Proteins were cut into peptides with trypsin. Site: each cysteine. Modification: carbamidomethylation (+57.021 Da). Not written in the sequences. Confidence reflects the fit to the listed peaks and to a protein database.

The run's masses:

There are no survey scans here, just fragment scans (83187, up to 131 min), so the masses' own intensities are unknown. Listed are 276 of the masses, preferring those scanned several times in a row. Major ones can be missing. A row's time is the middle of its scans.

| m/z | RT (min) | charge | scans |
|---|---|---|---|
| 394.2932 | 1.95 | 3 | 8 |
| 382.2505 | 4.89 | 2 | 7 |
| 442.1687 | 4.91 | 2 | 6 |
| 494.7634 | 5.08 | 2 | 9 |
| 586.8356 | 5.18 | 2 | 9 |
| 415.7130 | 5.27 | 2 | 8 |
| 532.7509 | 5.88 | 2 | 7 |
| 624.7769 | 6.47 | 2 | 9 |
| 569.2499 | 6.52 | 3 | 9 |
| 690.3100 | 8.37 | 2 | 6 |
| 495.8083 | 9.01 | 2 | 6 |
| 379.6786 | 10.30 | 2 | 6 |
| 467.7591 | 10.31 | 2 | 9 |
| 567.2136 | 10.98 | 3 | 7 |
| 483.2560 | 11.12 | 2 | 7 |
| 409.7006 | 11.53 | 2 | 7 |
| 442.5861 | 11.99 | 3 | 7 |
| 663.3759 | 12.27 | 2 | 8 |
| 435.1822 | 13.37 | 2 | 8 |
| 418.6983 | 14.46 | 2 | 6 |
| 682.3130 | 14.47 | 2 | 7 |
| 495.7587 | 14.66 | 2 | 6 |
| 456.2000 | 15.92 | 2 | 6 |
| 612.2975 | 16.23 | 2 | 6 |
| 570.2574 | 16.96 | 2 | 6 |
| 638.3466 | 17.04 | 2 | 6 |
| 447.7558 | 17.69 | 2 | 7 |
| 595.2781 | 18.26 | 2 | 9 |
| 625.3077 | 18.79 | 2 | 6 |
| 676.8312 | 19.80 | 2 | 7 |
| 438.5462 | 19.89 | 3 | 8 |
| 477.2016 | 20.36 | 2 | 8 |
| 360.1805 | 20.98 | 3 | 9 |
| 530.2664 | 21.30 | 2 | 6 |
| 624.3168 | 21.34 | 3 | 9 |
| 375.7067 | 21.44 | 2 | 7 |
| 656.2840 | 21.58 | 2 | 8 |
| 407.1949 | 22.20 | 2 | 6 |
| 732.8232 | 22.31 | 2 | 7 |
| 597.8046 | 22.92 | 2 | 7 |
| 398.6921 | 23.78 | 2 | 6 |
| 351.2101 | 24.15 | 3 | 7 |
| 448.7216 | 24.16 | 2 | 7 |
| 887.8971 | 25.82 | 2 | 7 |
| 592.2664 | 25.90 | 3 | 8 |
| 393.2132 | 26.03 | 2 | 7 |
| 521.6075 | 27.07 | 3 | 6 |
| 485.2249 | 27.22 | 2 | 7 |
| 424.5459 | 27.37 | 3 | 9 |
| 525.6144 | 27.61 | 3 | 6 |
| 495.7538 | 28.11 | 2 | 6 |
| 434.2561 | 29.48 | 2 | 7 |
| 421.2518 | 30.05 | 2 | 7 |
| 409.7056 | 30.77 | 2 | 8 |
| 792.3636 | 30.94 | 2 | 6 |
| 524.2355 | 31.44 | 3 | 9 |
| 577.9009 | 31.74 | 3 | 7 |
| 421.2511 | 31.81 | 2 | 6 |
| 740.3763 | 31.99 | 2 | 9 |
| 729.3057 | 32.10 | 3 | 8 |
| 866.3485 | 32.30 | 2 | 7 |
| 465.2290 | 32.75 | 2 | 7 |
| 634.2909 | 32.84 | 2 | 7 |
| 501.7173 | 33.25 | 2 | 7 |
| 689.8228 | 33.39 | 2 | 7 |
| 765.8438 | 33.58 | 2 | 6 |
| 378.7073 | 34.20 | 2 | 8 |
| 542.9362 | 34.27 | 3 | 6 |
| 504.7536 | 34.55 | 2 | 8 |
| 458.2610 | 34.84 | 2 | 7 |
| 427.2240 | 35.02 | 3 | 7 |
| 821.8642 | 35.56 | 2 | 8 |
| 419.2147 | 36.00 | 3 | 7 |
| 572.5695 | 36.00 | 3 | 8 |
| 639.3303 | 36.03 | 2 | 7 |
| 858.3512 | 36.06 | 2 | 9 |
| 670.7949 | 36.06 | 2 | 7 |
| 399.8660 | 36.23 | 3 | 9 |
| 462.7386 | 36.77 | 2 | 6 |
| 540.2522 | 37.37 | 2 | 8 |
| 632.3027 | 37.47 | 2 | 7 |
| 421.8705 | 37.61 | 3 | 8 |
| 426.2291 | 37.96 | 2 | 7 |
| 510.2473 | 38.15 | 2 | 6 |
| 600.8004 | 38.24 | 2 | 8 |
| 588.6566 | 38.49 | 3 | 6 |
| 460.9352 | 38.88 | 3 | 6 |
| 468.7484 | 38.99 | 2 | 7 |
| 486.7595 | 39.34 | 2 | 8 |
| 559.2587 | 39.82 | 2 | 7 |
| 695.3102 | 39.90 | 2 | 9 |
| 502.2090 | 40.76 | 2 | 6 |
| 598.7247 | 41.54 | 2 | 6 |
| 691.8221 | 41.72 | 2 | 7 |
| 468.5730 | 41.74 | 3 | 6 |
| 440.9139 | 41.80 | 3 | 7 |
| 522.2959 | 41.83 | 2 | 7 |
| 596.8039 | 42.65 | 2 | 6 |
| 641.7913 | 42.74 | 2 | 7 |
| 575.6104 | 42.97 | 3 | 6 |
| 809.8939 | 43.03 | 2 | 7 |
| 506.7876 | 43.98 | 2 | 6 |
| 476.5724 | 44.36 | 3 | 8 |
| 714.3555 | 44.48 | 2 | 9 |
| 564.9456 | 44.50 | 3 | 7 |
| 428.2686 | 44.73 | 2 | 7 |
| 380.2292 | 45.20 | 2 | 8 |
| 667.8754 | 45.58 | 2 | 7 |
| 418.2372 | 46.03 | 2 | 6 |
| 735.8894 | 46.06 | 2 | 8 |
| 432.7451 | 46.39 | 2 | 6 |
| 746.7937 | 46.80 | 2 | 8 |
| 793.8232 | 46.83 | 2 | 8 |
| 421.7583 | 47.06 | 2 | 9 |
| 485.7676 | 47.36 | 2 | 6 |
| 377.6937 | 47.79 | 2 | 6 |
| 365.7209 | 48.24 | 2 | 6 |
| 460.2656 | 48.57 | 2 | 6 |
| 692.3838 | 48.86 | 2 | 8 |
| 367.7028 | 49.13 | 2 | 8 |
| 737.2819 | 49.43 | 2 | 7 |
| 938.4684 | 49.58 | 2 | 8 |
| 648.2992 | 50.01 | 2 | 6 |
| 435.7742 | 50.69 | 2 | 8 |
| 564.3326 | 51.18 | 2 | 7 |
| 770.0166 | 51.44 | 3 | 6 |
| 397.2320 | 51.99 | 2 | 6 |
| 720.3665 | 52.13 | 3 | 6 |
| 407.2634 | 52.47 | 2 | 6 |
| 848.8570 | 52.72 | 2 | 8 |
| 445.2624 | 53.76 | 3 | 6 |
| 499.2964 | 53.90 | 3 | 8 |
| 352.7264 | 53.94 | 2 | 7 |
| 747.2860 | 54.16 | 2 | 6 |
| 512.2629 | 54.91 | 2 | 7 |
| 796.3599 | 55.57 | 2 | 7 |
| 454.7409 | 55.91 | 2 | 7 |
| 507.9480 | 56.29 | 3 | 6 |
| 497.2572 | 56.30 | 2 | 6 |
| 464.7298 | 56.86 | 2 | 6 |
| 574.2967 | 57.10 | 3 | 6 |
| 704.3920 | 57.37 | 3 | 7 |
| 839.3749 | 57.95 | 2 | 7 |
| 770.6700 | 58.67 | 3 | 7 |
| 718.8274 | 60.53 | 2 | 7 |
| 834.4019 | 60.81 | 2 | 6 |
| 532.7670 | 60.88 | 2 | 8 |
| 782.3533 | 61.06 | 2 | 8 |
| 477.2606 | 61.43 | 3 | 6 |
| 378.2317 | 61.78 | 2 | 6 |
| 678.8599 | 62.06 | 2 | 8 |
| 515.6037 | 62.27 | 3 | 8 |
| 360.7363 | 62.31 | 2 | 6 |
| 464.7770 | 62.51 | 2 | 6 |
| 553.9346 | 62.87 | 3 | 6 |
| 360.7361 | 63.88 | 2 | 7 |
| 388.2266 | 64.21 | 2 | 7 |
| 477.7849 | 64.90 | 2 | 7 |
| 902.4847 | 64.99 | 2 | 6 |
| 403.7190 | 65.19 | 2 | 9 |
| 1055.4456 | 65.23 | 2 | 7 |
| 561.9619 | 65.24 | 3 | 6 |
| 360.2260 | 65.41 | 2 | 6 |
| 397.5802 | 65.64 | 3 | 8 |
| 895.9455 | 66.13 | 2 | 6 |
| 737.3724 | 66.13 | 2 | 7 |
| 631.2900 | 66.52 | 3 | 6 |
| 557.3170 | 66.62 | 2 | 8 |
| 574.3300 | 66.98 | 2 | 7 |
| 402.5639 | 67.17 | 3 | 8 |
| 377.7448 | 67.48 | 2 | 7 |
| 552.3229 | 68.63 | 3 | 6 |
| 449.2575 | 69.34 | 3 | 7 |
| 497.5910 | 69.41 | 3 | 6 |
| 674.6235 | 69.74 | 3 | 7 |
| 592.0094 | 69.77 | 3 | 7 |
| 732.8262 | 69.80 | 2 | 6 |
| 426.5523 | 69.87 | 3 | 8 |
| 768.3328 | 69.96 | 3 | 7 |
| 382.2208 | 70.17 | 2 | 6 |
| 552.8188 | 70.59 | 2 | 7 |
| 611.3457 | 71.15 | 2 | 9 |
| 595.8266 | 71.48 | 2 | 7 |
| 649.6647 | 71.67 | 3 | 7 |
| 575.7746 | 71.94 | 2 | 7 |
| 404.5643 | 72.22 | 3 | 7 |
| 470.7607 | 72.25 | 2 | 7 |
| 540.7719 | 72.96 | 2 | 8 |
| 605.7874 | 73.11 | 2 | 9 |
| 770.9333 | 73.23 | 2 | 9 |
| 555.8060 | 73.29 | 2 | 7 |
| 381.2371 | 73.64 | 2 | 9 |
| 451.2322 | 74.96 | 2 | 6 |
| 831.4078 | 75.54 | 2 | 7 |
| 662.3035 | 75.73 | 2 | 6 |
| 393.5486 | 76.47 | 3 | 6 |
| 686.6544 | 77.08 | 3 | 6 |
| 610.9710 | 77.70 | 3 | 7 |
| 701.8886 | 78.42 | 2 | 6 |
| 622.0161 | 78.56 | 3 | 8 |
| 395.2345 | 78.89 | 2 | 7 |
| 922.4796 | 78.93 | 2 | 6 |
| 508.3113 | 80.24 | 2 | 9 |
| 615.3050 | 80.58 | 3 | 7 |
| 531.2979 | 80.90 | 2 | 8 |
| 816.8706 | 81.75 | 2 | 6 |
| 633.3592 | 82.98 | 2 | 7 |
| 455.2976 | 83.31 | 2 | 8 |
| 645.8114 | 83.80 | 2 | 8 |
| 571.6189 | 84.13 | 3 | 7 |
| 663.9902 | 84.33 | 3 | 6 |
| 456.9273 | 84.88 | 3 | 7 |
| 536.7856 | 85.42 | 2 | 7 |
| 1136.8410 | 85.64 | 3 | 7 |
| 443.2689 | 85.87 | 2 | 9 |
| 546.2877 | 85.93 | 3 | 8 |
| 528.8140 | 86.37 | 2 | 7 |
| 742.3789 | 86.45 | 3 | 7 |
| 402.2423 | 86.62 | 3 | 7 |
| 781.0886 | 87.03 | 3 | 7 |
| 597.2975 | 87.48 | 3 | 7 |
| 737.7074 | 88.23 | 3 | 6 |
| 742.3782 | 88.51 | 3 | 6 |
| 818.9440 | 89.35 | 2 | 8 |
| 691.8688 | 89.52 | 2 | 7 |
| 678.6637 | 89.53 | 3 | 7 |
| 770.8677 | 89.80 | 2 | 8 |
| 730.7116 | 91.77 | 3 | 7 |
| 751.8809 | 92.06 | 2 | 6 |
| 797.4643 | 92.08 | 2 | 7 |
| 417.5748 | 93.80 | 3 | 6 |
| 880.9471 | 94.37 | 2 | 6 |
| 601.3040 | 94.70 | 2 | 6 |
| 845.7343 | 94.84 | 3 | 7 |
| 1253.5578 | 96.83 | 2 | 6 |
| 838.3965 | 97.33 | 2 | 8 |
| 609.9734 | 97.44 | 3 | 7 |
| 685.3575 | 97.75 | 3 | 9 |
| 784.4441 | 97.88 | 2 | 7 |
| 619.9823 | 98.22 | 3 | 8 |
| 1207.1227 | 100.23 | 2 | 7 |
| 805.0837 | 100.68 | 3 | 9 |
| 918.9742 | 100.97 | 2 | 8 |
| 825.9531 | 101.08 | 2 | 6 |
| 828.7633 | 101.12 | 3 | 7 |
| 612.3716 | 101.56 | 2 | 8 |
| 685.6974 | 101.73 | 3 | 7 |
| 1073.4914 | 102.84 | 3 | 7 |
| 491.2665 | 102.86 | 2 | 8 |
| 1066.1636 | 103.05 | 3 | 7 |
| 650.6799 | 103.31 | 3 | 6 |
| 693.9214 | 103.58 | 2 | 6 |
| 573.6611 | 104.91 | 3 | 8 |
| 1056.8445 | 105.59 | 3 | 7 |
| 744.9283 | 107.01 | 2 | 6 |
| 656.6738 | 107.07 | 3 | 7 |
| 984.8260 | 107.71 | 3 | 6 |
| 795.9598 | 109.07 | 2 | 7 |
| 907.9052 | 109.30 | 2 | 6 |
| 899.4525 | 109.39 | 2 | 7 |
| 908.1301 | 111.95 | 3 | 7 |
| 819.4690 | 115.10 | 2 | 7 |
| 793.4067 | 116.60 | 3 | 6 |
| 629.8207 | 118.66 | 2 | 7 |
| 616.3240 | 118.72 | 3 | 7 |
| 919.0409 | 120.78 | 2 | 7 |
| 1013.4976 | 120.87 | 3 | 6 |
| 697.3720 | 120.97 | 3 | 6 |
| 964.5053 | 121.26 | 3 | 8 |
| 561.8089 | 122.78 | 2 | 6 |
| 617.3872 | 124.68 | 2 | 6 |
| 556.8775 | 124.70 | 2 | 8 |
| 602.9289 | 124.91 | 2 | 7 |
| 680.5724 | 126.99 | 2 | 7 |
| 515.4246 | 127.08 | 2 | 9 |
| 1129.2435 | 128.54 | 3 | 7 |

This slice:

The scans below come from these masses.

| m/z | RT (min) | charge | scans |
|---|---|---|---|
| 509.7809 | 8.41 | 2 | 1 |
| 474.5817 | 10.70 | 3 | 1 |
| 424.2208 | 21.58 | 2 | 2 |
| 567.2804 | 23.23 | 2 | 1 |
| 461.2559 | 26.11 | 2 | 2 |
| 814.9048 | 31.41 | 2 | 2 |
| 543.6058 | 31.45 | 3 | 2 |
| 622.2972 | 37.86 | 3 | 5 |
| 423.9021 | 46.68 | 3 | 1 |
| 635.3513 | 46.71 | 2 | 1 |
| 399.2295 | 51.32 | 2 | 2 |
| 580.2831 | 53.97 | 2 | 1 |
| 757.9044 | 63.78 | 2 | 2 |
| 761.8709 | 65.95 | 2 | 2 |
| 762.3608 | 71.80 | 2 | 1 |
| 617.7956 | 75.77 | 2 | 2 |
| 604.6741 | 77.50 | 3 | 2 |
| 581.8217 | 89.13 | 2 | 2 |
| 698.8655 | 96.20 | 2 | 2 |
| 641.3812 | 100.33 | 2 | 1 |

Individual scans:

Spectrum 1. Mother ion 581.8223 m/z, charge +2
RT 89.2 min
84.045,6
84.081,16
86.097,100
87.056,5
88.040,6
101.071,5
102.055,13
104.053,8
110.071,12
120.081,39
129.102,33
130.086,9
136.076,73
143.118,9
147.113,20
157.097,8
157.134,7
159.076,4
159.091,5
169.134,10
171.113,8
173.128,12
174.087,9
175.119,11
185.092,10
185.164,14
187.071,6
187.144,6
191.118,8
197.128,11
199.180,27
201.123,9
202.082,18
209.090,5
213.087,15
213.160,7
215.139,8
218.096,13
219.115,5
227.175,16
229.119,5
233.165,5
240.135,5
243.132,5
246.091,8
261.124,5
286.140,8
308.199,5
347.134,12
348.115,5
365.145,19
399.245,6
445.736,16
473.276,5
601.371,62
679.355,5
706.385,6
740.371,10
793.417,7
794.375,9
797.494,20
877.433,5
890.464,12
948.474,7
Identified fragments:
147.113: y1 +K
601.371: y5
797.494: y7 +PV
399.245: y7^2
202.082: b2 +NS
365.145: b3 +Y
129.102: y1-H2O
130.086: y1-NH3
347.134: b3-H2O
348.115: b3-NH3
87.056: a1
174.087: a2
169.134: internal PV-CO
197.128: internal PV
261.124: internal YP
308.199: internal PPI
84.081: K-NH3 immonium
86.097: L/I immonium
120.081: F immonium
136.076: Y immonium
Match: NSYPVPPIFK selected as M+1
Conf.: 0.45
Also possible: none

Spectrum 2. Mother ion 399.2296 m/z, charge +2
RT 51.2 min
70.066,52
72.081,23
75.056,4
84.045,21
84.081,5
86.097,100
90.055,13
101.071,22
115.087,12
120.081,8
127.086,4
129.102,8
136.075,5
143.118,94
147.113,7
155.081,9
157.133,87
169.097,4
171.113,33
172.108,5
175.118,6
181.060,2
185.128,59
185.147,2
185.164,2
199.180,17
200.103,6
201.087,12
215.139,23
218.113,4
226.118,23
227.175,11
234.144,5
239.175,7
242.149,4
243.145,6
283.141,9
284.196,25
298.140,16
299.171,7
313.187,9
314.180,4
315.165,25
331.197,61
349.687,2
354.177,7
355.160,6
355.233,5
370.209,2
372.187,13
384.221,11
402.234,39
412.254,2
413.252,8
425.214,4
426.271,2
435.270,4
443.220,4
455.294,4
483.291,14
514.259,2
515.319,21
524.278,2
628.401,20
Identified fragments:
90.055: y1 +A
218.113: y2 +Q
315.165: y3 +P
372.187: y4 +G
443.220: y5 +A
514.259: y6 +A
185.128: b2 +AL
284.196: b3 +V
355.233: b4 +A
426.271: b5 +A
483.291: b6 +G
200.103: y2-H2O
201.087: y2-NH3
298.140: y3-NH3
354.177: y4-H2O
355.160: y4-NH3
157.133: a2
455.294: a6
127.086: internal GP-CO
143.118: internal VA-CO
155.081: internal GP
171.113: internal VA
226.118: internal PQ
242.149: internal VAA
283.141: internal GPQ
299.171: internal VAAG
70.066: P immonium
72.081: V immonium
84.045: Q-NH3 immonium
86.097: L/I immonium
101.071: Q immonium
Match: ALVAAGPQA
Conf.: 0.99
Also possible: none

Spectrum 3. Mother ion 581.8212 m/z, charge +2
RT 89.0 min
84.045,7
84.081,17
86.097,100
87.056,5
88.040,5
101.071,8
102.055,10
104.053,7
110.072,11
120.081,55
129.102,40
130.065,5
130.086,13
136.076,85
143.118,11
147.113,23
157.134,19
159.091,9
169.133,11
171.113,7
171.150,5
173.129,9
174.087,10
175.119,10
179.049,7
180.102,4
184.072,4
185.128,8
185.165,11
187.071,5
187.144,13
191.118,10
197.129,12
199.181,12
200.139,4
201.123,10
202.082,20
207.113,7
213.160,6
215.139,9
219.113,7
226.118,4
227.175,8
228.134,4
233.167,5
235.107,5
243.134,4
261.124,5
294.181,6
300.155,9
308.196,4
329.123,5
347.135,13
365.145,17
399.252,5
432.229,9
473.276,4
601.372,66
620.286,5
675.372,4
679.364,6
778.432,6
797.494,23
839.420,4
Identified fragments:
147.113: y1 +K
294.181: y2 +F
601.372: y5 +PPI
797.494: y7 +PV
399.252: y7^2
202.082: b2 +NS
365.145: b3 +Y
129.102: y1-H2O
130.086: y1-NH3
184.072: b2-H2O
347.135: b3-H2O
87.056: a1
174.087: a2
169.133: internal PV-CO
197.129: internal PV
261.124: internal YP
308.196: internal PPI
84.081: K-NH3 immonium
86.097: L/I immonium
120.081: F immonium
136.076: Y immonium
Match: NSYPVPPIFK selected as M+1
Conf.: 0.99
Also possible: none

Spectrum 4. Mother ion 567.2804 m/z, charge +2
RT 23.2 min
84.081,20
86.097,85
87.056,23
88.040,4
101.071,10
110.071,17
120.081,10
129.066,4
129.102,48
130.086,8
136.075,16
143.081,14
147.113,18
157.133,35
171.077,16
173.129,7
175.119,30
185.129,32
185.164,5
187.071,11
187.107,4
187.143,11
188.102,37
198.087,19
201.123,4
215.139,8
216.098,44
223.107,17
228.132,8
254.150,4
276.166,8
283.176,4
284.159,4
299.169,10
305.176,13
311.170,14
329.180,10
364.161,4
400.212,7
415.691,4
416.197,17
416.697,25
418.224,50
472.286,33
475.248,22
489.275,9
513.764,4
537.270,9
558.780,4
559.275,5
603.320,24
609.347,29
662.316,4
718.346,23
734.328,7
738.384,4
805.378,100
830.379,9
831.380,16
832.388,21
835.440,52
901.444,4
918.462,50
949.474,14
Identified fragments:
175.119: y1 +R
276.166: y2 +T
489.275: y5 +GGV
603.320: y6 +N
718.346: y7 +D
805.378: y8 +S
918.462: y9 +L
216.098: b2 +NT
329.180: b3 +L
198.087: b2-H2O
311.170: b3-H2O
87.056: a1
188.102: a2
173.129: internal LS-CO
187.143: internal TL-CO
201.123: internal LS
215.139: internal TL
86.097: L/I immonium
88.040: D immonium
Match: NTLSDNGGVTR
Conf.: 0.99
Also possible: none

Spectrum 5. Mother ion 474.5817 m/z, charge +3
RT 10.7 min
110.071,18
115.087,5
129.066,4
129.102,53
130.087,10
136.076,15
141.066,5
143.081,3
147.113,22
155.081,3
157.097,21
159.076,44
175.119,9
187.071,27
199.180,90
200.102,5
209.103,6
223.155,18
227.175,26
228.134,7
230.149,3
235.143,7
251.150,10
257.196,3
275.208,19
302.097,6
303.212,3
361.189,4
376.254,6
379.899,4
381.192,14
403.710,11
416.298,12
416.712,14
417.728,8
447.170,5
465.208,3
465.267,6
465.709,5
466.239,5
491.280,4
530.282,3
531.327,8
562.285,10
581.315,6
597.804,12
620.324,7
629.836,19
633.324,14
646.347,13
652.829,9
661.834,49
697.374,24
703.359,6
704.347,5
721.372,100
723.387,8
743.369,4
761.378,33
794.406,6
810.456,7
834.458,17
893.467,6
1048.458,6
Identified fragments:
147.113: y1 +K
275.208: y2 +K
893.467: y7
562.285: y9^2 +TE
597.804: y10^2 +A
633.324: y11^2 +A
661.834: y12^2 +G
157.097: b2 +VG
228.134: b3 +A
130.087: y1-NH3
257.196: y2-H2O
652.829: y12-H2O^2
129.102: a2
200.102: internal GAA
Match: VGAATETEMKEKK
Conf.: 0.99
Also possible: none

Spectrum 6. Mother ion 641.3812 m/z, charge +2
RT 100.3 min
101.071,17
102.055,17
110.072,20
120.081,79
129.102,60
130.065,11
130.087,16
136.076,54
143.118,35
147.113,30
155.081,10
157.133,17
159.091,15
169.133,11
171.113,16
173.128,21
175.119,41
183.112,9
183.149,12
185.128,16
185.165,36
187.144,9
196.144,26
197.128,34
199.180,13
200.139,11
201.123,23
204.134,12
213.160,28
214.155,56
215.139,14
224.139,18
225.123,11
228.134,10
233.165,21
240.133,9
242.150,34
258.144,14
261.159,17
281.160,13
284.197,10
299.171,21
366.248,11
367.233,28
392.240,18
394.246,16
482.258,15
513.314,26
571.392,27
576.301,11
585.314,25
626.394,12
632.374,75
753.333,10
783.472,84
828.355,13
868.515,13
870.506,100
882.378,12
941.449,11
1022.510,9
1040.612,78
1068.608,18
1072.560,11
Identified fragments:
175.119: y1 +R
571.392: y5
783.472: y7 +PD
392.240: y7^2
870.506: y8 +S
1040.612: y10 +GI
242.150: b2 +QL
299.171: b3 +G
224.139: b2-H2O
225.123: b2-NH3
281.160: b3-H2O
394.246: b4-H2O
482.258: b5-NH3
101.071: a1
214.155: a2
632.374: p-H2O^2
240.133: internal GIS-H2O
258.144: internal GIS
284.197: internal LGI
Match: QLGISPDALVLR
Conf.: 0.99
Also possible: none

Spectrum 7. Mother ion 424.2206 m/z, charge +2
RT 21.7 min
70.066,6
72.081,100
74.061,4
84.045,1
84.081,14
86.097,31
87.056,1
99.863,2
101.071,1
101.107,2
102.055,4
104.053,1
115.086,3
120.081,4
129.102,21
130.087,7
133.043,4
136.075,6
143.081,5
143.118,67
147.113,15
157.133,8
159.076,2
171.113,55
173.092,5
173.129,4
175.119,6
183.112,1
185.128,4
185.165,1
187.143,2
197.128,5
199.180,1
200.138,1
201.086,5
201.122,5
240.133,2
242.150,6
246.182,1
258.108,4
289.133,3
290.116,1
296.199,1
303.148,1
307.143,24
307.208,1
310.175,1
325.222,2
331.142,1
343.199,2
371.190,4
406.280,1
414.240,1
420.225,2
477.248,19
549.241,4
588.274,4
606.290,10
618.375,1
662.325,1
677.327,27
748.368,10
Identified fragments:
147.113: y1 +K
307.143: y2 +C
420.225: y3 +L
477.248: y4 +G
606.290: y5 +E
677.327: y6 +A
748.368: y7 +A
171.113: b2 +VA
242.150: b3 +A
371.190: b4 +E
129.102: y1-H2O
130.087: y1-NH3
289.133: y2-H2O
290.116: y2-NH3
588.274: y5-H2O
143.118: a2
343.199: a4
115.086: internal AA-CO
143.081: internal AA
173.092: internal AE-CO
201.086: internal AE
258.108: internal AEG
331.142: internal GLC
72.081: V immonium
84.045: E-H2O immonium
84.081: K-NH3 immonium
86.097: L/I immonium
101.107: K immonium
102.055: E immonium
133.043: C(cam) immonium
Match: VAAEGLCK
Conf.: 0.99
Also possible: none

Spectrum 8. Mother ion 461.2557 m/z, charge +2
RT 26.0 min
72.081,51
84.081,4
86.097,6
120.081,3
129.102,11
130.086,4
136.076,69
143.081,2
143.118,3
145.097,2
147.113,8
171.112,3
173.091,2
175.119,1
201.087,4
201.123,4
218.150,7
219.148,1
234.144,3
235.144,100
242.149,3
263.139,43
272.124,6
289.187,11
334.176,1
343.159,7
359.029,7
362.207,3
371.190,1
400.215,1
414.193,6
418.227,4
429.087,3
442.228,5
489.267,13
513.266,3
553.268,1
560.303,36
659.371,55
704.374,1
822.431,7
Identified fragments:
147.113: y1 +K
218.150: y2 +A
289.187: y3 +A
418.227: y4 +E
489.267: y5 +A
560.303: y6 +A
659.371: y7 +V
822.431: y8 +Y
263.139: b2 +VY
362.207: b3 +V
129.102: y1-H2O
130.086: y1-NH3
201.123: y2-NH3
400.215: y4-H2O
235.144: a2
143.081: internal AA
143.118: internal VA-CO
171.112: internal VA
173.091: internal AE-CO
201.087: internal AE
242.149: internal VAA
272.124: internal AAE
334.176: internal YVA
343.159: internal AAEA
371.190: internal VAAE
72.081: V immonium
84.081: K-NH3 immonium
136.076: Y immonium
Match: VYVAAEAAK
Conf.: 0.99
Also possible: none

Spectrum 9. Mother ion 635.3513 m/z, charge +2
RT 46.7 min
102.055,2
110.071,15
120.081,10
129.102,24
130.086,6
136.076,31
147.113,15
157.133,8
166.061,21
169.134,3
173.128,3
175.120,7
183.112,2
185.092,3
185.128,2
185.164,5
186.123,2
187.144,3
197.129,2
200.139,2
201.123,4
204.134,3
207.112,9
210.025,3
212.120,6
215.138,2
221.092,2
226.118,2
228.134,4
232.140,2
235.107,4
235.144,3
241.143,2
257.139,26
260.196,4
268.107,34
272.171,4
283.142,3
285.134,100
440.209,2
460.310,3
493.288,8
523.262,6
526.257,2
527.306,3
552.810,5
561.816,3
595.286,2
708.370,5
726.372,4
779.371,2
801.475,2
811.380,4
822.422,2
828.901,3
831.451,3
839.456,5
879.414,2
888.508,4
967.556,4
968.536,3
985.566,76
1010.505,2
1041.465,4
Identified fragments:
147.113: y1 +K
260.196: y2 +I
460.310: y4 +SI
801.475: y7 +VNQ
888.508: y8 +S
985.566: y9 +P
493.288: y9^2
561.816: y10^2 +H
285.134: b2 +FH
1010.505: b9
129.102: y1-H2O
130.086: y1-NH3
967.556: y9-H2O
968.536: y9-NH3
552.810: y10-H2O^2
879.414: b8-H2O
440.209: b8-H2O^2
257.139: a2
173.128: internal SI-CO
183.112: internal SI-H2O
185.092: internal PS
201.123: internal SI
526.257: internal PSVNQ
110.071: H immonium
120.081: F immonium
Match: FHPSVNQSIIK
Conf.: 0.99
Also possible: none

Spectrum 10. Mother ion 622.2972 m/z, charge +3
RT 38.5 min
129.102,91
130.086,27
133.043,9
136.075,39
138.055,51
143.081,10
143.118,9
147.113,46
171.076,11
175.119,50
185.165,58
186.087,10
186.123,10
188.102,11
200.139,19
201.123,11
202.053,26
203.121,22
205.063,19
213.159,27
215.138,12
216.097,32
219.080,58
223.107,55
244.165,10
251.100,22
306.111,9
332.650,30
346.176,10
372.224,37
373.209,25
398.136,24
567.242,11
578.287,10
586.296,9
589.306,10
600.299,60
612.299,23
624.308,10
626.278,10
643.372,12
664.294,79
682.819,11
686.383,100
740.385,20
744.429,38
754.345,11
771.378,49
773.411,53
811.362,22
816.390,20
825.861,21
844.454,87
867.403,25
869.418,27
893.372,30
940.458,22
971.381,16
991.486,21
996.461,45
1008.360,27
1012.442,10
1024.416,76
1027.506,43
Identified fragments:
147.113: y1 +K
567.242: y5
664.294: y6 +P
332.650: y6^2
811.362: y7 +F
825.861: y14^2
213.159: b2 +IV
600.299: b10^2
129.102: y1-H2O
130.086: y1-NH3
185.165: a2
133.043: C(cam) immonium
Match: IVDHGKEICFPSGM[+15.9949]EK selected as M+2
Conf.: 0.90
Also possible: none

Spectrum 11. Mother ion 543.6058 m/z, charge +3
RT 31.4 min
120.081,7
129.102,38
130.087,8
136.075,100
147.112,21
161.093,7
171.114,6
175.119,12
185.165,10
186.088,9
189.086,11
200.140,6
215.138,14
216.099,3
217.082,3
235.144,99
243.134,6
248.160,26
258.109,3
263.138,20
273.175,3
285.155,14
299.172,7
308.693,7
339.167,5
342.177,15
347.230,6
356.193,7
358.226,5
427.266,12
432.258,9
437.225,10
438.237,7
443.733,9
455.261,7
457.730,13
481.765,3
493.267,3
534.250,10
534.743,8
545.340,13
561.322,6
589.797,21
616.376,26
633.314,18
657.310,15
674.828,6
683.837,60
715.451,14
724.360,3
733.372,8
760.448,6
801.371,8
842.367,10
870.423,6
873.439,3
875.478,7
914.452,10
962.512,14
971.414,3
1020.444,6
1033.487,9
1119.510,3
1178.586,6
Identified fragments:
147.112: y1 +K
248.160: y2 +T
347.230: y3 +V
561.322: y5 +DV
760.448: y7 +AK
875.478: y8 +D
962.512: y9 +S
481.765: y9^2
1178.586: y11 +SE
589.797: y11^2
633.314: y12^2 +S
683.837: y13^2 +T
733.372: y14^2 +V
263.138: b2 +YV
534.743: b10^2
129.102: y1-H2O
130.087: y1-NH3
215.138: y4-NH3^2
674.828: y13-H2O^2
724.360: y14-H2O^2
235.144: a2
161.093: internal TS-CO
189.086: internal TS
200.140: internal AK
217.082: internal SE
136.075: Y immonium
Match: YVTSSESDAKDVVTK
Conf.: 0.99
Also possible: none

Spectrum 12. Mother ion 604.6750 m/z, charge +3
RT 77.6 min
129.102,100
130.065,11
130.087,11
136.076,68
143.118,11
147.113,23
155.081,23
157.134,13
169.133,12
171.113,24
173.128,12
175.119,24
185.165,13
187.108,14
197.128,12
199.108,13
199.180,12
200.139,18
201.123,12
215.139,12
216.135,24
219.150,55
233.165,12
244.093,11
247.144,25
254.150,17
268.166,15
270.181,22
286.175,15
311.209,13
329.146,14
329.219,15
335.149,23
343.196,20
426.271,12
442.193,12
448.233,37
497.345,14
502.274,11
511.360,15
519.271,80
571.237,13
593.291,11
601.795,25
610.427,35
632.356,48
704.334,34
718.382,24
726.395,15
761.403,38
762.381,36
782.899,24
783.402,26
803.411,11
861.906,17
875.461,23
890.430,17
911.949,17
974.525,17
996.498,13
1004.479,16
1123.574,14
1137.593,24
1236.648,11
Identified fragments:
175.119: y1 +R
335.149: y2 +C
448.233: y3 +I
519.271: y4 +A
632.356: y5 +L
761.403: y6 +E
890.430: y7 +E
1004.479: y8 +N
601.795: y10^2 +PT
497.345: b5
610.427: b6 +I
270.181: internal VAV
442.193: internal PTNE
571.237: internal PTNEE
Match: VKVAVIPTNEELAICR
Conf.: 0.99
Also possible: none

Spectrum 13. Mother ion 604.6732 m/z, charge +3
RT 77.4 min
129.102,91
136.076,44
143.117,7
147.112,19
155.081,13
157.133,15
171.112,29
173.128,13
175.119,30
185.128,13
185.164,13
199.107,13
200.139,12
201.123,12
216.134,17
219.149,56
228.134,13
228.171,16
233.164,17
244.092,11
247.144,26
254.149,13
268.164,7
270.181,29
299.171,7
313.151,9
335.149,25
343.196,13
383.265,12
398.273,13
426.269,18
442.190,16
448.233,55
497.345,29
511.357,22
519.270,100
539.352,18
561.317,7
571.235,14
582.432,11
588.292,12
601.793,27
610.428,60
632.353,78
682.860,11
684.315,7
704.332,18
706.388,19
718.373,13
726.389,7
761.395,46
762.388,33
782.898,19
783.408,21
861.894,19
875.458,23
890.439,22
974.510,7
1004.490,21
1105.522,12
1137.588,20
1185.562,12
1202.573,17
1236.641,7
Same precursor as scan 12 and at about the same time. Recurring here: that scan's y2, y3, y4, y5, y6, y7, y8 and y10^2.
Identified fragments:
175.119: y1 +R
335.149: y2 +C
448.233: y3 +I
519.270: y4 +A
632.353: y5 +L
761.395: y6 +E
890.439: y7 +E
1004.490: y8 +N
1105.522: y9 +T
1202.573: y10 +P
601.793: y10^2
228.171: b2 +VK
398.273: b4 +VA
497.345: b5 +V
610.428: b6 +I
1185.562: y10-NH3
582.432: a6
270.181: internal VAV
313.151: internal PTN
383.265: internal VAVI
442.190: internal PTNE
571.235: internal PTNEE
684.315: internal PTNEEL
Match: VKVAVIPTNEELAICR
Conf.: 0.99
Also possible: none

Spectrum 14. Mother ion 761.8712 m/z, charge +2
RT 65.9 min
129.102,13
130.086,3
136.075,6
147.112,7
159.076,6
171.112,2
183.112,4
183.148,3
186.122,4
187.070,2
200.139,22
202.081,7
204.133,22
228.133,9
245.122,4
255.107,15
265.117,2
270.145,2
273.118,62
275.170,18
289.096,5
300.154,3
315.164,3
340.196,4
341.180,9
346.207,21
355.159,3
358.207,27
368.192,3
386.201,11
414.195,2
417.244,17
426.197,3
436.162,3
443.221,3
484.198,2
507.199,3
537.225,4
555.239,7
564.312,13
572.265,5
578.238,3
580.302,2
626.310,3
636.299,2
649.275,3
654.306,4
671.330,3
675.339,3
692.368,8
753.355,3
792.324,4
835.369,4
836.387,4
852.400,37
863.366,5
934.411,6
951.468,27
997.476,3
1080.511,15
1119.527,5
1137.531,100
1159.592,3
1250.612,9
Identified fragments:
147.112: y1 +K
204.133: y2 +G
275.170: y3 +A
346.207: y4 +A
417.244: y5 +A
564.312: y6 +F
692.368: y7 +Q
852.400: y8 +C
951.468: y9 +V
1080.511: y10 +E
1137.531: y11 +G
1250.612: y12 +I
159.076: b2 +AS
273.118: b3 +N
386.201: b4 +I
443.221: b5 +G
572.265: b6 +E
671.330: b7 +V
129.102: y1-H2O
130.086: y1-NH3
186.122: y2-H2O
675.339: y7-NH3
835.369: y8-NH3
1119.527: y11-H2O
255.107: b3-H2O
368.192: b4-H2O
426.197: b5-NH3
555.239: b6-NH3
654.306: b7-NH3
245.122: a3
358.207: a4
753.355: p-NH3^2
171.112: internal IG
187.070: internal GE
200.139: internal NI-CO
202.081: internal SN
228.133: internal NI
289.096: internal CQ
300.154: internal IGE
315.164: internal SNI
414.195: internal NIGE
436.162: internal CQF
507.199: internal CQFA
Match: ASNIGEVCQFAAAGK
Conf.: 0.99
Also possible: none

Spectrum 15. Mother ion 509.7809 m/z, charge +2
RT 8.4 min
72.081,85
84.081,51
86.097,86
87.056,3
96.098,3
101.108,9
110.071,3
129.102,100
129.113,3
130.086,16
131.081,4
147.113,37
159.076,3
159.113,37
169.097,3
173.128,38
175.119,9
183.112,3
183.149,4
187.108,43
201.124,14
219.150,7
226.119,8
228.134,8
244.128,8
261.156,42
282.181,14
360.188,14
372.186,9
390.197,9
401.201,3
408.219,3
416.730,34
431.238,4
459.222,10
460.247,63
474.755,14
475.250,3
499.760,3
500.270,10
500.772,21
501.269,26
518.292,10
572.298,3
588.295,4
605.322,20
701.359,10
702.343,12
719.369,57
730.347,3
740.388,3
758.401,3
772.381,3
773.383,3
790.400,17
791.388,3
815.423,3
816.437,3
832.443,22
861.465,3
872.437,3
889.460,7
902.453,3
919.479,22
Identified fragments:
147.113: y1 +K
261.156: y2 +N
390.197: y3 +E
518.292: y4 +K
605.322: y5 +S
719.369: y6 +N
360.188: y6^2
832.443: y7 +I
416.730: y7^2
919.479: y8 +S
460.247: y8^2
187.108: b2 +VS
501.269: b5 +INS
758.401: b7 +KE
872.437: b8 +N
129.102: y1-H2O
130.086: y1-NH3
244.128: y2-NH3
372.186: y3-H2O
588.295: y5-NH3
701.359: y6-H2O
702.343: y6-NH3
815.423: y7-NH3
408.219: y7-NH3^2
902.453: y8-NH3
169.097: b2-H2O
282.181: b3-H2O
740.388: b7-H2O
159.113: a2
500.772: p-H2O^2
173.128: internal SI-CO
183.112: internal SI-H2O
201.124: internal SI
228.134: internal IN
459.222: internal NSKE
72.081: V immonium
84.081: K-NH3 immonium
86.097: L/I immonium
87.056: N immonium
101.108: K immonium
Match: VSINSKENK
Conf.: 0.99
Also possible: none

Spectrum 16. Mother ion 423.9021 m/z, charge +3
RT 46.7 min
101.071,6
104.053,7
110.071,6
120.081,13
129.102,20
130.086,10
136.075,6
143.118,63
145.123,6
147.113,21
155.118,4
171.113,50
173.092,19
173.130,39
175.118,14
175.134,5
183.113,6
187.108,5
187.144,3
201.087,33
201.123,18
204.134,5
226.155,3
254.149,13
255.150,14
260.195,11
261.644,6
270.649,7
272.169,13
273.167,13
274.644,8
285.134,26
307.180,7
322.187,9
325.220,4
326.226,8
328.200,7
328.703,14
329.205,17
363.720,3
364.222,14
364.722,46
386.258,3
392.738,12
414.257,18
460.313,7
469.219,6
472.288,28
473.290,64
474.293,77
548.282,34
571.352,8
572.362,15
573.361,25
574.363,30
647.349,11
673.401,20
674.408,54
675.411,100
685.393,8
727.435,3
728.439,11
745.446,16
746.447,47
Same neutral mass as scan 9, at another charge and at about the same time. Shared peaks include that scan's b2, y1, y2 and y4.
Identified fragments:
147.113: y1 +K
260.195: y2 +I
187.144: y3^2 +I
460.313: y4 +S
285.134: b2 +FH
469.219: b4 +PS
129.102: y1-H2O
130.086: y1-NH3
685.393: y6-NH3
101.071: Q immonium
110.071: H immonium
120.081: F immonium
Match: FHPSVNQSIIK
Conf.: 0.90
Also possible: none

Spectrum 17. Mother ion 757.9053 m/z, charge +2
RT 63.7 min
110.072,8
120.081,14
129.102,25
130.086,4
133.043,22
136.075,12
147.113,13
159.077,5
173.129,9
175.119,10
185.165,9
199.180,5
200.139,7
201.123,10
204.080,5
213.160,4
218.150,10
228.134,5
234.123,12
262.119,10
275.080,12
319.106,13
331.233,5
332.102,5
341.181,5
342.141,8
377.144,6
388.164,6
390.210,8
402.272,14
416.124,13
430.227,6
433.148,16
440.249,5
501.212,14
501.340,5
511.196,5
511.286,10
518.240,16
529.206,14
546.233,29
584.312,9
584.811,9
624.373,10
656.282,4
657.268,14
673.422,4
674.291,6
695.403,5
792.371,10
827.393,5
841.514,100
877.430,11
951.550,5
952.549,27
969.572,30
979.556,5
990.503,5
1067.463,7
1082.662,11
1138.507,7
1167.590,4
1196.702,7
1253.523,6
Identified fragments:
147.113: y1 +K
218.150: y2 +A
331.233: y3 +L
402.272: y4 +A
501.340: y5 +V
673.422: y7 +TA
841.514: y9 +PA
969.572: y10 +Q
1082.662: y11 +I
1196.702: y12 +N
159.077: b2 +TG
319.106: b3 +C
433.148: b4 +N
546.233: b5 +I
674.291: b6 +Q
129.102: y1-H2O
130.086: y1-NH3
200.139: y2-H2O
201.123: y2-NH3
951.550: y10-H2O
952.549: y10-NH3
416.124: b4-NH3
529.206: b5-NH3
656.282: b6-H2O
657.268: b6-NH3
518.240: a5
228.134: internal NI
275.080: internal CN
332.102: internal GCN
341.181: internal PATA
388.164: internal CNI
440.249: internal PATAV
511.286: internal PATAVA
133.043: C(cam) immonium
Match: TGCNIQPATAVALAK
Conf.: 0.99
Also possible: none

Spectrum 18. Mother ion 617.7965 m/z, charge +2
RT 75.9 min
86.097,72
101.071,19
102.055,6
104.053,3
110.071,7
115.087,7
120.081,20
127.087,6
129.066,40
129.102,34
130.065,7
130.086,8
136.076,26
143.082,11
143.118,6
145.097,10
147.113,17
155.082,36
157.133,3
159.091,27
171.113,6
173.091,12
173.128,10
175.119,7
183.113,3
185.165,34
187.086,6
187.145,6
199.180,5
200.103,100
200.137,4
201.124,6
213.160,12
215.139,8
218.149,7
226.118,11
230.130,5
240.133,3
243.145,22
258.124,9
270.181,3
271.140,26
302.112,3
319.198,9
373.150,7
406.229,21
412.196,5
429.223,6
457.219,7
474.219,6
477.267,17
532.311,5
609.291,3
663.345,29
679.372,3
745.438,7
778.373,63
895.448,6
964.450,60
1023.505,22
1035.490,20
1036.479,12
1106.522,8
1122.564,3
Identified fragments:
147.113: y1 +K
218.149: y2 +A
319.198: y3 +T
406.229: y4 +S
477.267: y5 +A
663.345: y6 +W
778.373: y7 +D
964.450: y8 +W
1035.490: y9 +A
1106.522: y10 +A
129.066: b2 +GA
200.103: b3 +A
271.140: b4 +A
457.219: b5 +W
129.102: y1-H2O
130.086: y1-NH3
201.124: y2-NH3
474.219: y8-NH3^2
101.071: a2
243.145: a4
429.223: a5
115.087: internal AA-CO
143.082: internal AA
145.097: internal TA-CO
155.082: internal TA-H2O
173.091: internal TA
230.130: internal AW-CO
258.124: internal AW
302.112: internal WD
373.150: internal AWD
159.091: W immonium
Match: GAAAWDWASTAK
Conf.: 0.99
Also possible: none

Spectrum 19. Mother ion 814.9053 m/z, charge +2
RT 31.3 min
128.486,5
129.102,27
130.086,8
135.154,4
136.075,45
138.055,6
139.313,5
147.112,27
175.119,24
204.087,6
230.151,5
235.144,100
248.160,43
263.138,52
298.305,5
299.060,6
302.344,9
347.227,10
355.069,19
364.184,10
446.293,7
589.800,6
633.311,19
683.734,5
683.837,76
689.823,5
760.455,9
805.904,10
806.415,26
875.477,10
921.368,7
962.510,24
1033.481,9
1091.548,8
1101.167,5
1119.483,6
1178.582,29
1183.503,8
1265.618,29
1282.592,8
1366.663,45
The same neutral mass as scan 11, in a different charge state and at about the same time. The peaks in common include that scan's y3, y7, y8, y9, y11, y11^2, y12^2 and y13^2.
Identified fragments:
147.112: y1 +K
248.160: y2 +T
347.227: y3 +V
446.293: y4 +V
760.455: y7 +AKD
875.477: y8 +D
962.510: y9 +S
1091.548: y10 +E
1178.582: y11 +S
589.800: y11^2
1265.618: y12 +S
633.311: y12^2
1366.663: y13 +T
683.837: y13^2
263.138: b2 +YV
364.184: b3 +T
1183.503: b11
129.102: y1-H2O
130.086: y1-NH3
230.151: y2-H2O
235.144: a2
805.904: p-H2O^2
136.075: Y immonium
Match: YVTSSESDAKDVVTK
Conf.: 0.99
Also possible: none

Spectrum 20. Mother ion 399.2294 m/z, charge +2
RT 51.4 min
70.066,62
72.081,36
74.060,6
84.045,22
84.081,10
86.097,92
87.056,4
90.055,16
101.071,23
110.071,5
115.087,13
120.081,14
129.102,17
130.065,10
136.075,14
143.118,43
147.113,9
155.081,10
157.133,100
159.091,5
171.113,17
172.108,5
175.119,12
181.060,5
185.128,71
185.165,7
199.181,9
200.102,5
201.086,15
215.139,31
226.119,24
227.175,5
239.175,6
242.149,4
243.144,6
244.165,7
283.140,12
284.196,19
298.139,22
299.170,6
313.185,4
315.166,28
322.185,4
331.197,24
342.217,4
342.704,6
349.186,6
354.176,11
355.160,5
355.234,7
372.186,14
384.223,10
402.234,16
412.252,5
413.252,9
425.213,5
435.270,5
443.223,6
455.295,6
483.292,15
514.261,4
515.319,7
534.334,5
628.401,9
Same precursor as scan 2 and at about the same time. Recurring here: that scan's b3, b4, b6, y1, y3, y4, y5 and y6.
Identified fragments:
90.055: y1 +A
315.166: y3 +PQ
372.186: y4 +G
443.223: y5 +A
514.261: y6 +A
185.128: b2 +AL
284.196: b3 +V
355.234: b4 +A
483.292: b6 +AG
200.102: y2-H2O
201.086: y2-NH3
298.139: y3-NH3
354.176: y4-H2O
355.160: y4-NH3
157.133: a2
455.295: a6
143.118: internal VA-CO
155.081: internal GP
171.113: internal VA
226.119: internal PQ
242.149: internal VAA
283.140: internal GPQ
299.170: internal VAAG
70.066: P immonium
72.081: V immonium
84.045: Q-NH3 immonium
86.097: L/I immonium
101.071: Q immonium
Match: ALVAAGPQA
Conf.: 0.99
Also possible: none

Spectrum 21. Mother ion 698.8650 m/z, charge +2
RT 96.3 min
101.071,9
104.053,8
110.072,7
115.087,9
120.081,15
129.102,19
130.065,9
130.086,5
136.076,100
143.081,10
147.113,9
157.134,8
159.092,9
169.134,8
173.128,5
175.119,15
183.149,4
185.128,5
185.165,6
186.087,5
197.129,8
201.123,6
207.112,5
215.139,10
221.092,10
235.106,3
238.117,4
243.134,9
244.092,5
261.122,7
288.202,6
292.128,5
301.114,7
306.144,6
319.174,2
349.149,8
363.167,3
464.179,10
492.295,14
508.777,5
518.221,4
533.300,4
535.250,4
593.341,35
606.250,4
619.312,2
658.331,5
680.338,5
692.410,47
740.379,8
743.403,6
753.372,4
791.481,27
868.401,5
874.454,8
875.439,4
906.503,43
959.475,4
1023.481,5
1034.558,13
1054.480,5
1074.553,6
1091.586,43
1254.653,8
Identified fragments:
175.119: y1 +R
288.202: y2 +L
492.295: y4 +GF
593.341: y5 +T
692.410: y6 +V
791.481: y7 +V
906.503: y8 +D
1034.558: y9 +Q
1091.586: y10 +G
1254.653: y11 +Y
143.081: b2 +AA
306.144: b3 +Y
363.167: b4 +G
606.250: b6 +QD
508.777: y9-H2O^2
1074.553: y10-NH3
619.312: y11-NH3^2
115.087: a2
173.128: internal VT-CO
186.087: internal GQ
201.123: internal VT
207.112: internal AY-CO
221.092: internal YG
235.106: internal AY
244.092: internal QD
292.128: internal AYG
301.114: internal GQD
349.149: internal YGQ
464.179: internal YGQD
101.071: Q immonium
120.081: F immonium
136.076: Y immonium
Match: AAYGQDVVTGFLR
Conf.: 0.99
Also possible: none

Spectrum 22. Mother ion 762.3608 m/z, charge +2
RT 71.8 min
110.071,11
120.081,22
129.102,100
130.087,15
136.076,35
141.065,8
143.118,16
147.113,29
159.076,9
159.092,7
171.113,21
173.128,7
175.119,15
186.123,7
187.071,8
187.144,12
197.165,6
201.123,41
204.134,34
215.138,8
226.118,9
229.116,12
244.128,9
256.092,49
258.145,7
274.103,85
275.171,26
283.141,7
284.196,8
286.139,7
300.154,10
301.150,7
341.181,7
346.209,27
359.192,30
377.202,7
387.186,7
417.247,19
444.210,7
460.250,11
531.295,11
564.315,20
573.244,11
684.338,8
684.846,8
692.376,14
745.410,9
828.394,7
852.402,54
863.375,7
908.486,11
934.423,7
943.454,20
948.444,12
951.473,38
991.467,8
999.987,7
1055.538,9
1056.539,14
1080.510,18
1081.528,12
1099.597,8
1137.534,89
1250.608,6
Compared with scan 14, the neutral mass is about 0.98 Da heavier. Shared peaks include scan 14's y5, y6, y7, y8, y9, y10, y11 and y12. Moved by the same mass: scan 14's b3 to 274.103, b4 to 387.186, b5 to 444.210, b6 to 573.244.
Identified fragments:
147.113: y1 +K
204.134: y2 +G
275.171: y3 +A
346.209: y4 +A
417.247: y5 +A
564.315: y6 +F
692.376: y7 +Q
852.402: y8 +C
951.473: y9 +V
1080.510: y10 +E
1137.534: y11 +G
1250.608: y12 +I
159.076: b2 +AS
274.103: b3 +N[+0.9840]
387.186: b4 +I
444.210: b5 +G
573.244: b6 +E
129.102: y1-H2O
130.087: y1-NH3
186.123: y2-H2O
258.145: y3-NH3
141.065: b2-H2O
256.092: b3-H2O
359.192: a4
143.118: internal IG-CO
171.113: internal IG
187.071: internal GE
201.123: internal N[+0.9840]I-CO
229.116: internal N[+0.9840]I
286.139: internal N[+0.9840]IG
300.154: internal IGE
120.081: F immonium
Match: ASN[+0.9840]IGEVCQFAAAGK
Conf.: 0.99
Also possible: none

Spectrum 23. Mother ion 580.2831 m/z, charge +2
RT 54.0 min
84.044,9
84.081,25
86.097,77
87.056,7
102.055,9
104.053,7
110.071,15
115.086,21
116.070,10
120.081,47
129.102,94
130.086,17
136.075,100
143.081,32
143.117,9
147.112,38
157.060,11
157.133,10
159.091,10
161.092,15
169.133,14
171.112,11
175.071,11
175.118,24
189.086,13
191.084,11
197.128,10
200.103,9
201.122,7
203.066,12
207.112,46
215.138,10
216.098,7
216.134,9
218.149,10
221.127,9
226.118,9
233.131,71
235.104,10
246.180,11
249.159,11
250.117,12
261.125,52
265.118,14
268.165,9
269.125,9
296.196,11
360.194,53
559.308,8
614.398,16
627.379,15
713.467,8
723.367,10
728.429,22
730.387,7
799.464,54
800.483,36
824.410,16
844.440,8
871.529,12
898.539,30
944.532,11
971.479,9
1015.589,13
Identified fragments:
147.112: y1 +K
218.149: y2 +A
723.367: y6
824.410: y7 +T
971.479: y8 +F
189.086: b2 +ST
129.102: y1-H2O
130.086: y1-NH3
201.122: y2-NH3
161.092: a2
84.044: E-H2O immonium
84.081: K-NH3 immonium
87.056: N immonium
102.055: E immonium
120.081: F immonium
136.075: Y immonium
Match: STFTNYVEAK
Conf.: 0.99
Also possible: none

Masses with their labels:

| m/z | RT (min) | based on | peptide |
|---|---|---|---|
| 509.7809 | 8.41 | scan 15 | VSINSKENK |
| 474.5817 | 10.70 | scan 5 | VGAATETEMKEKK |
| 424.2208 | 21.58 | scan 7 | VAAEGLCK |
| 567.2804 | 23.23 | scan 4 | NTLSDNGGVTR |
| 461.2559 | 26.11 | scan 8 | VYVAAEAAK |
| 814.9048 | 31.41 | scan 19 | YVTSSESDAKDVVTK |
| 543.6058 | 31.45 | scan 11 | YVTSSESDAKDVVTK |
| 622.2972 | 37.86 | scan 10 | IVDHGKEICFPSGM[+15.9949]EK selected as M+2 |
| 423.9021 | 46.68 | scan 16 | FHPSVNQSIIK |
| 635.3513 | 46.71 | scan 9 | FHPSVNQSIIK |
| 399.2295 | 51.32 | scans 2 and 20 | ALVAAGPQA |
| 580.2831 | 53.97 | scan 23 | STFTNYVEAK |
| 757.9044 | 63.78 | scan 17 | TGCNIQPATAVALAK |
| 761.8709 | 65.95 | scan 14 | ASNIGEVCQFAAAGK |
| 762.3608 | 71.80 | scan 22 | ASN[+0.9840]IGEVCQFAAAGK |
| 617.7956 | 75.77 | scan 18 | GAAAWDWASTAK |
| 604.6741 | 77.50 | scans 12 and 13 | VKVAVIPTNEELAICR |
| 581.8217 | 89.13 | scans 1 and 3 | NSYPVPPIFK selected as M+1 |
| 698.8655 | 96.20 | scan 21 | AAYGQDVVTGFLR |
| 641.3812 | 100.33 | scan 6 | QLGISPDALVLR |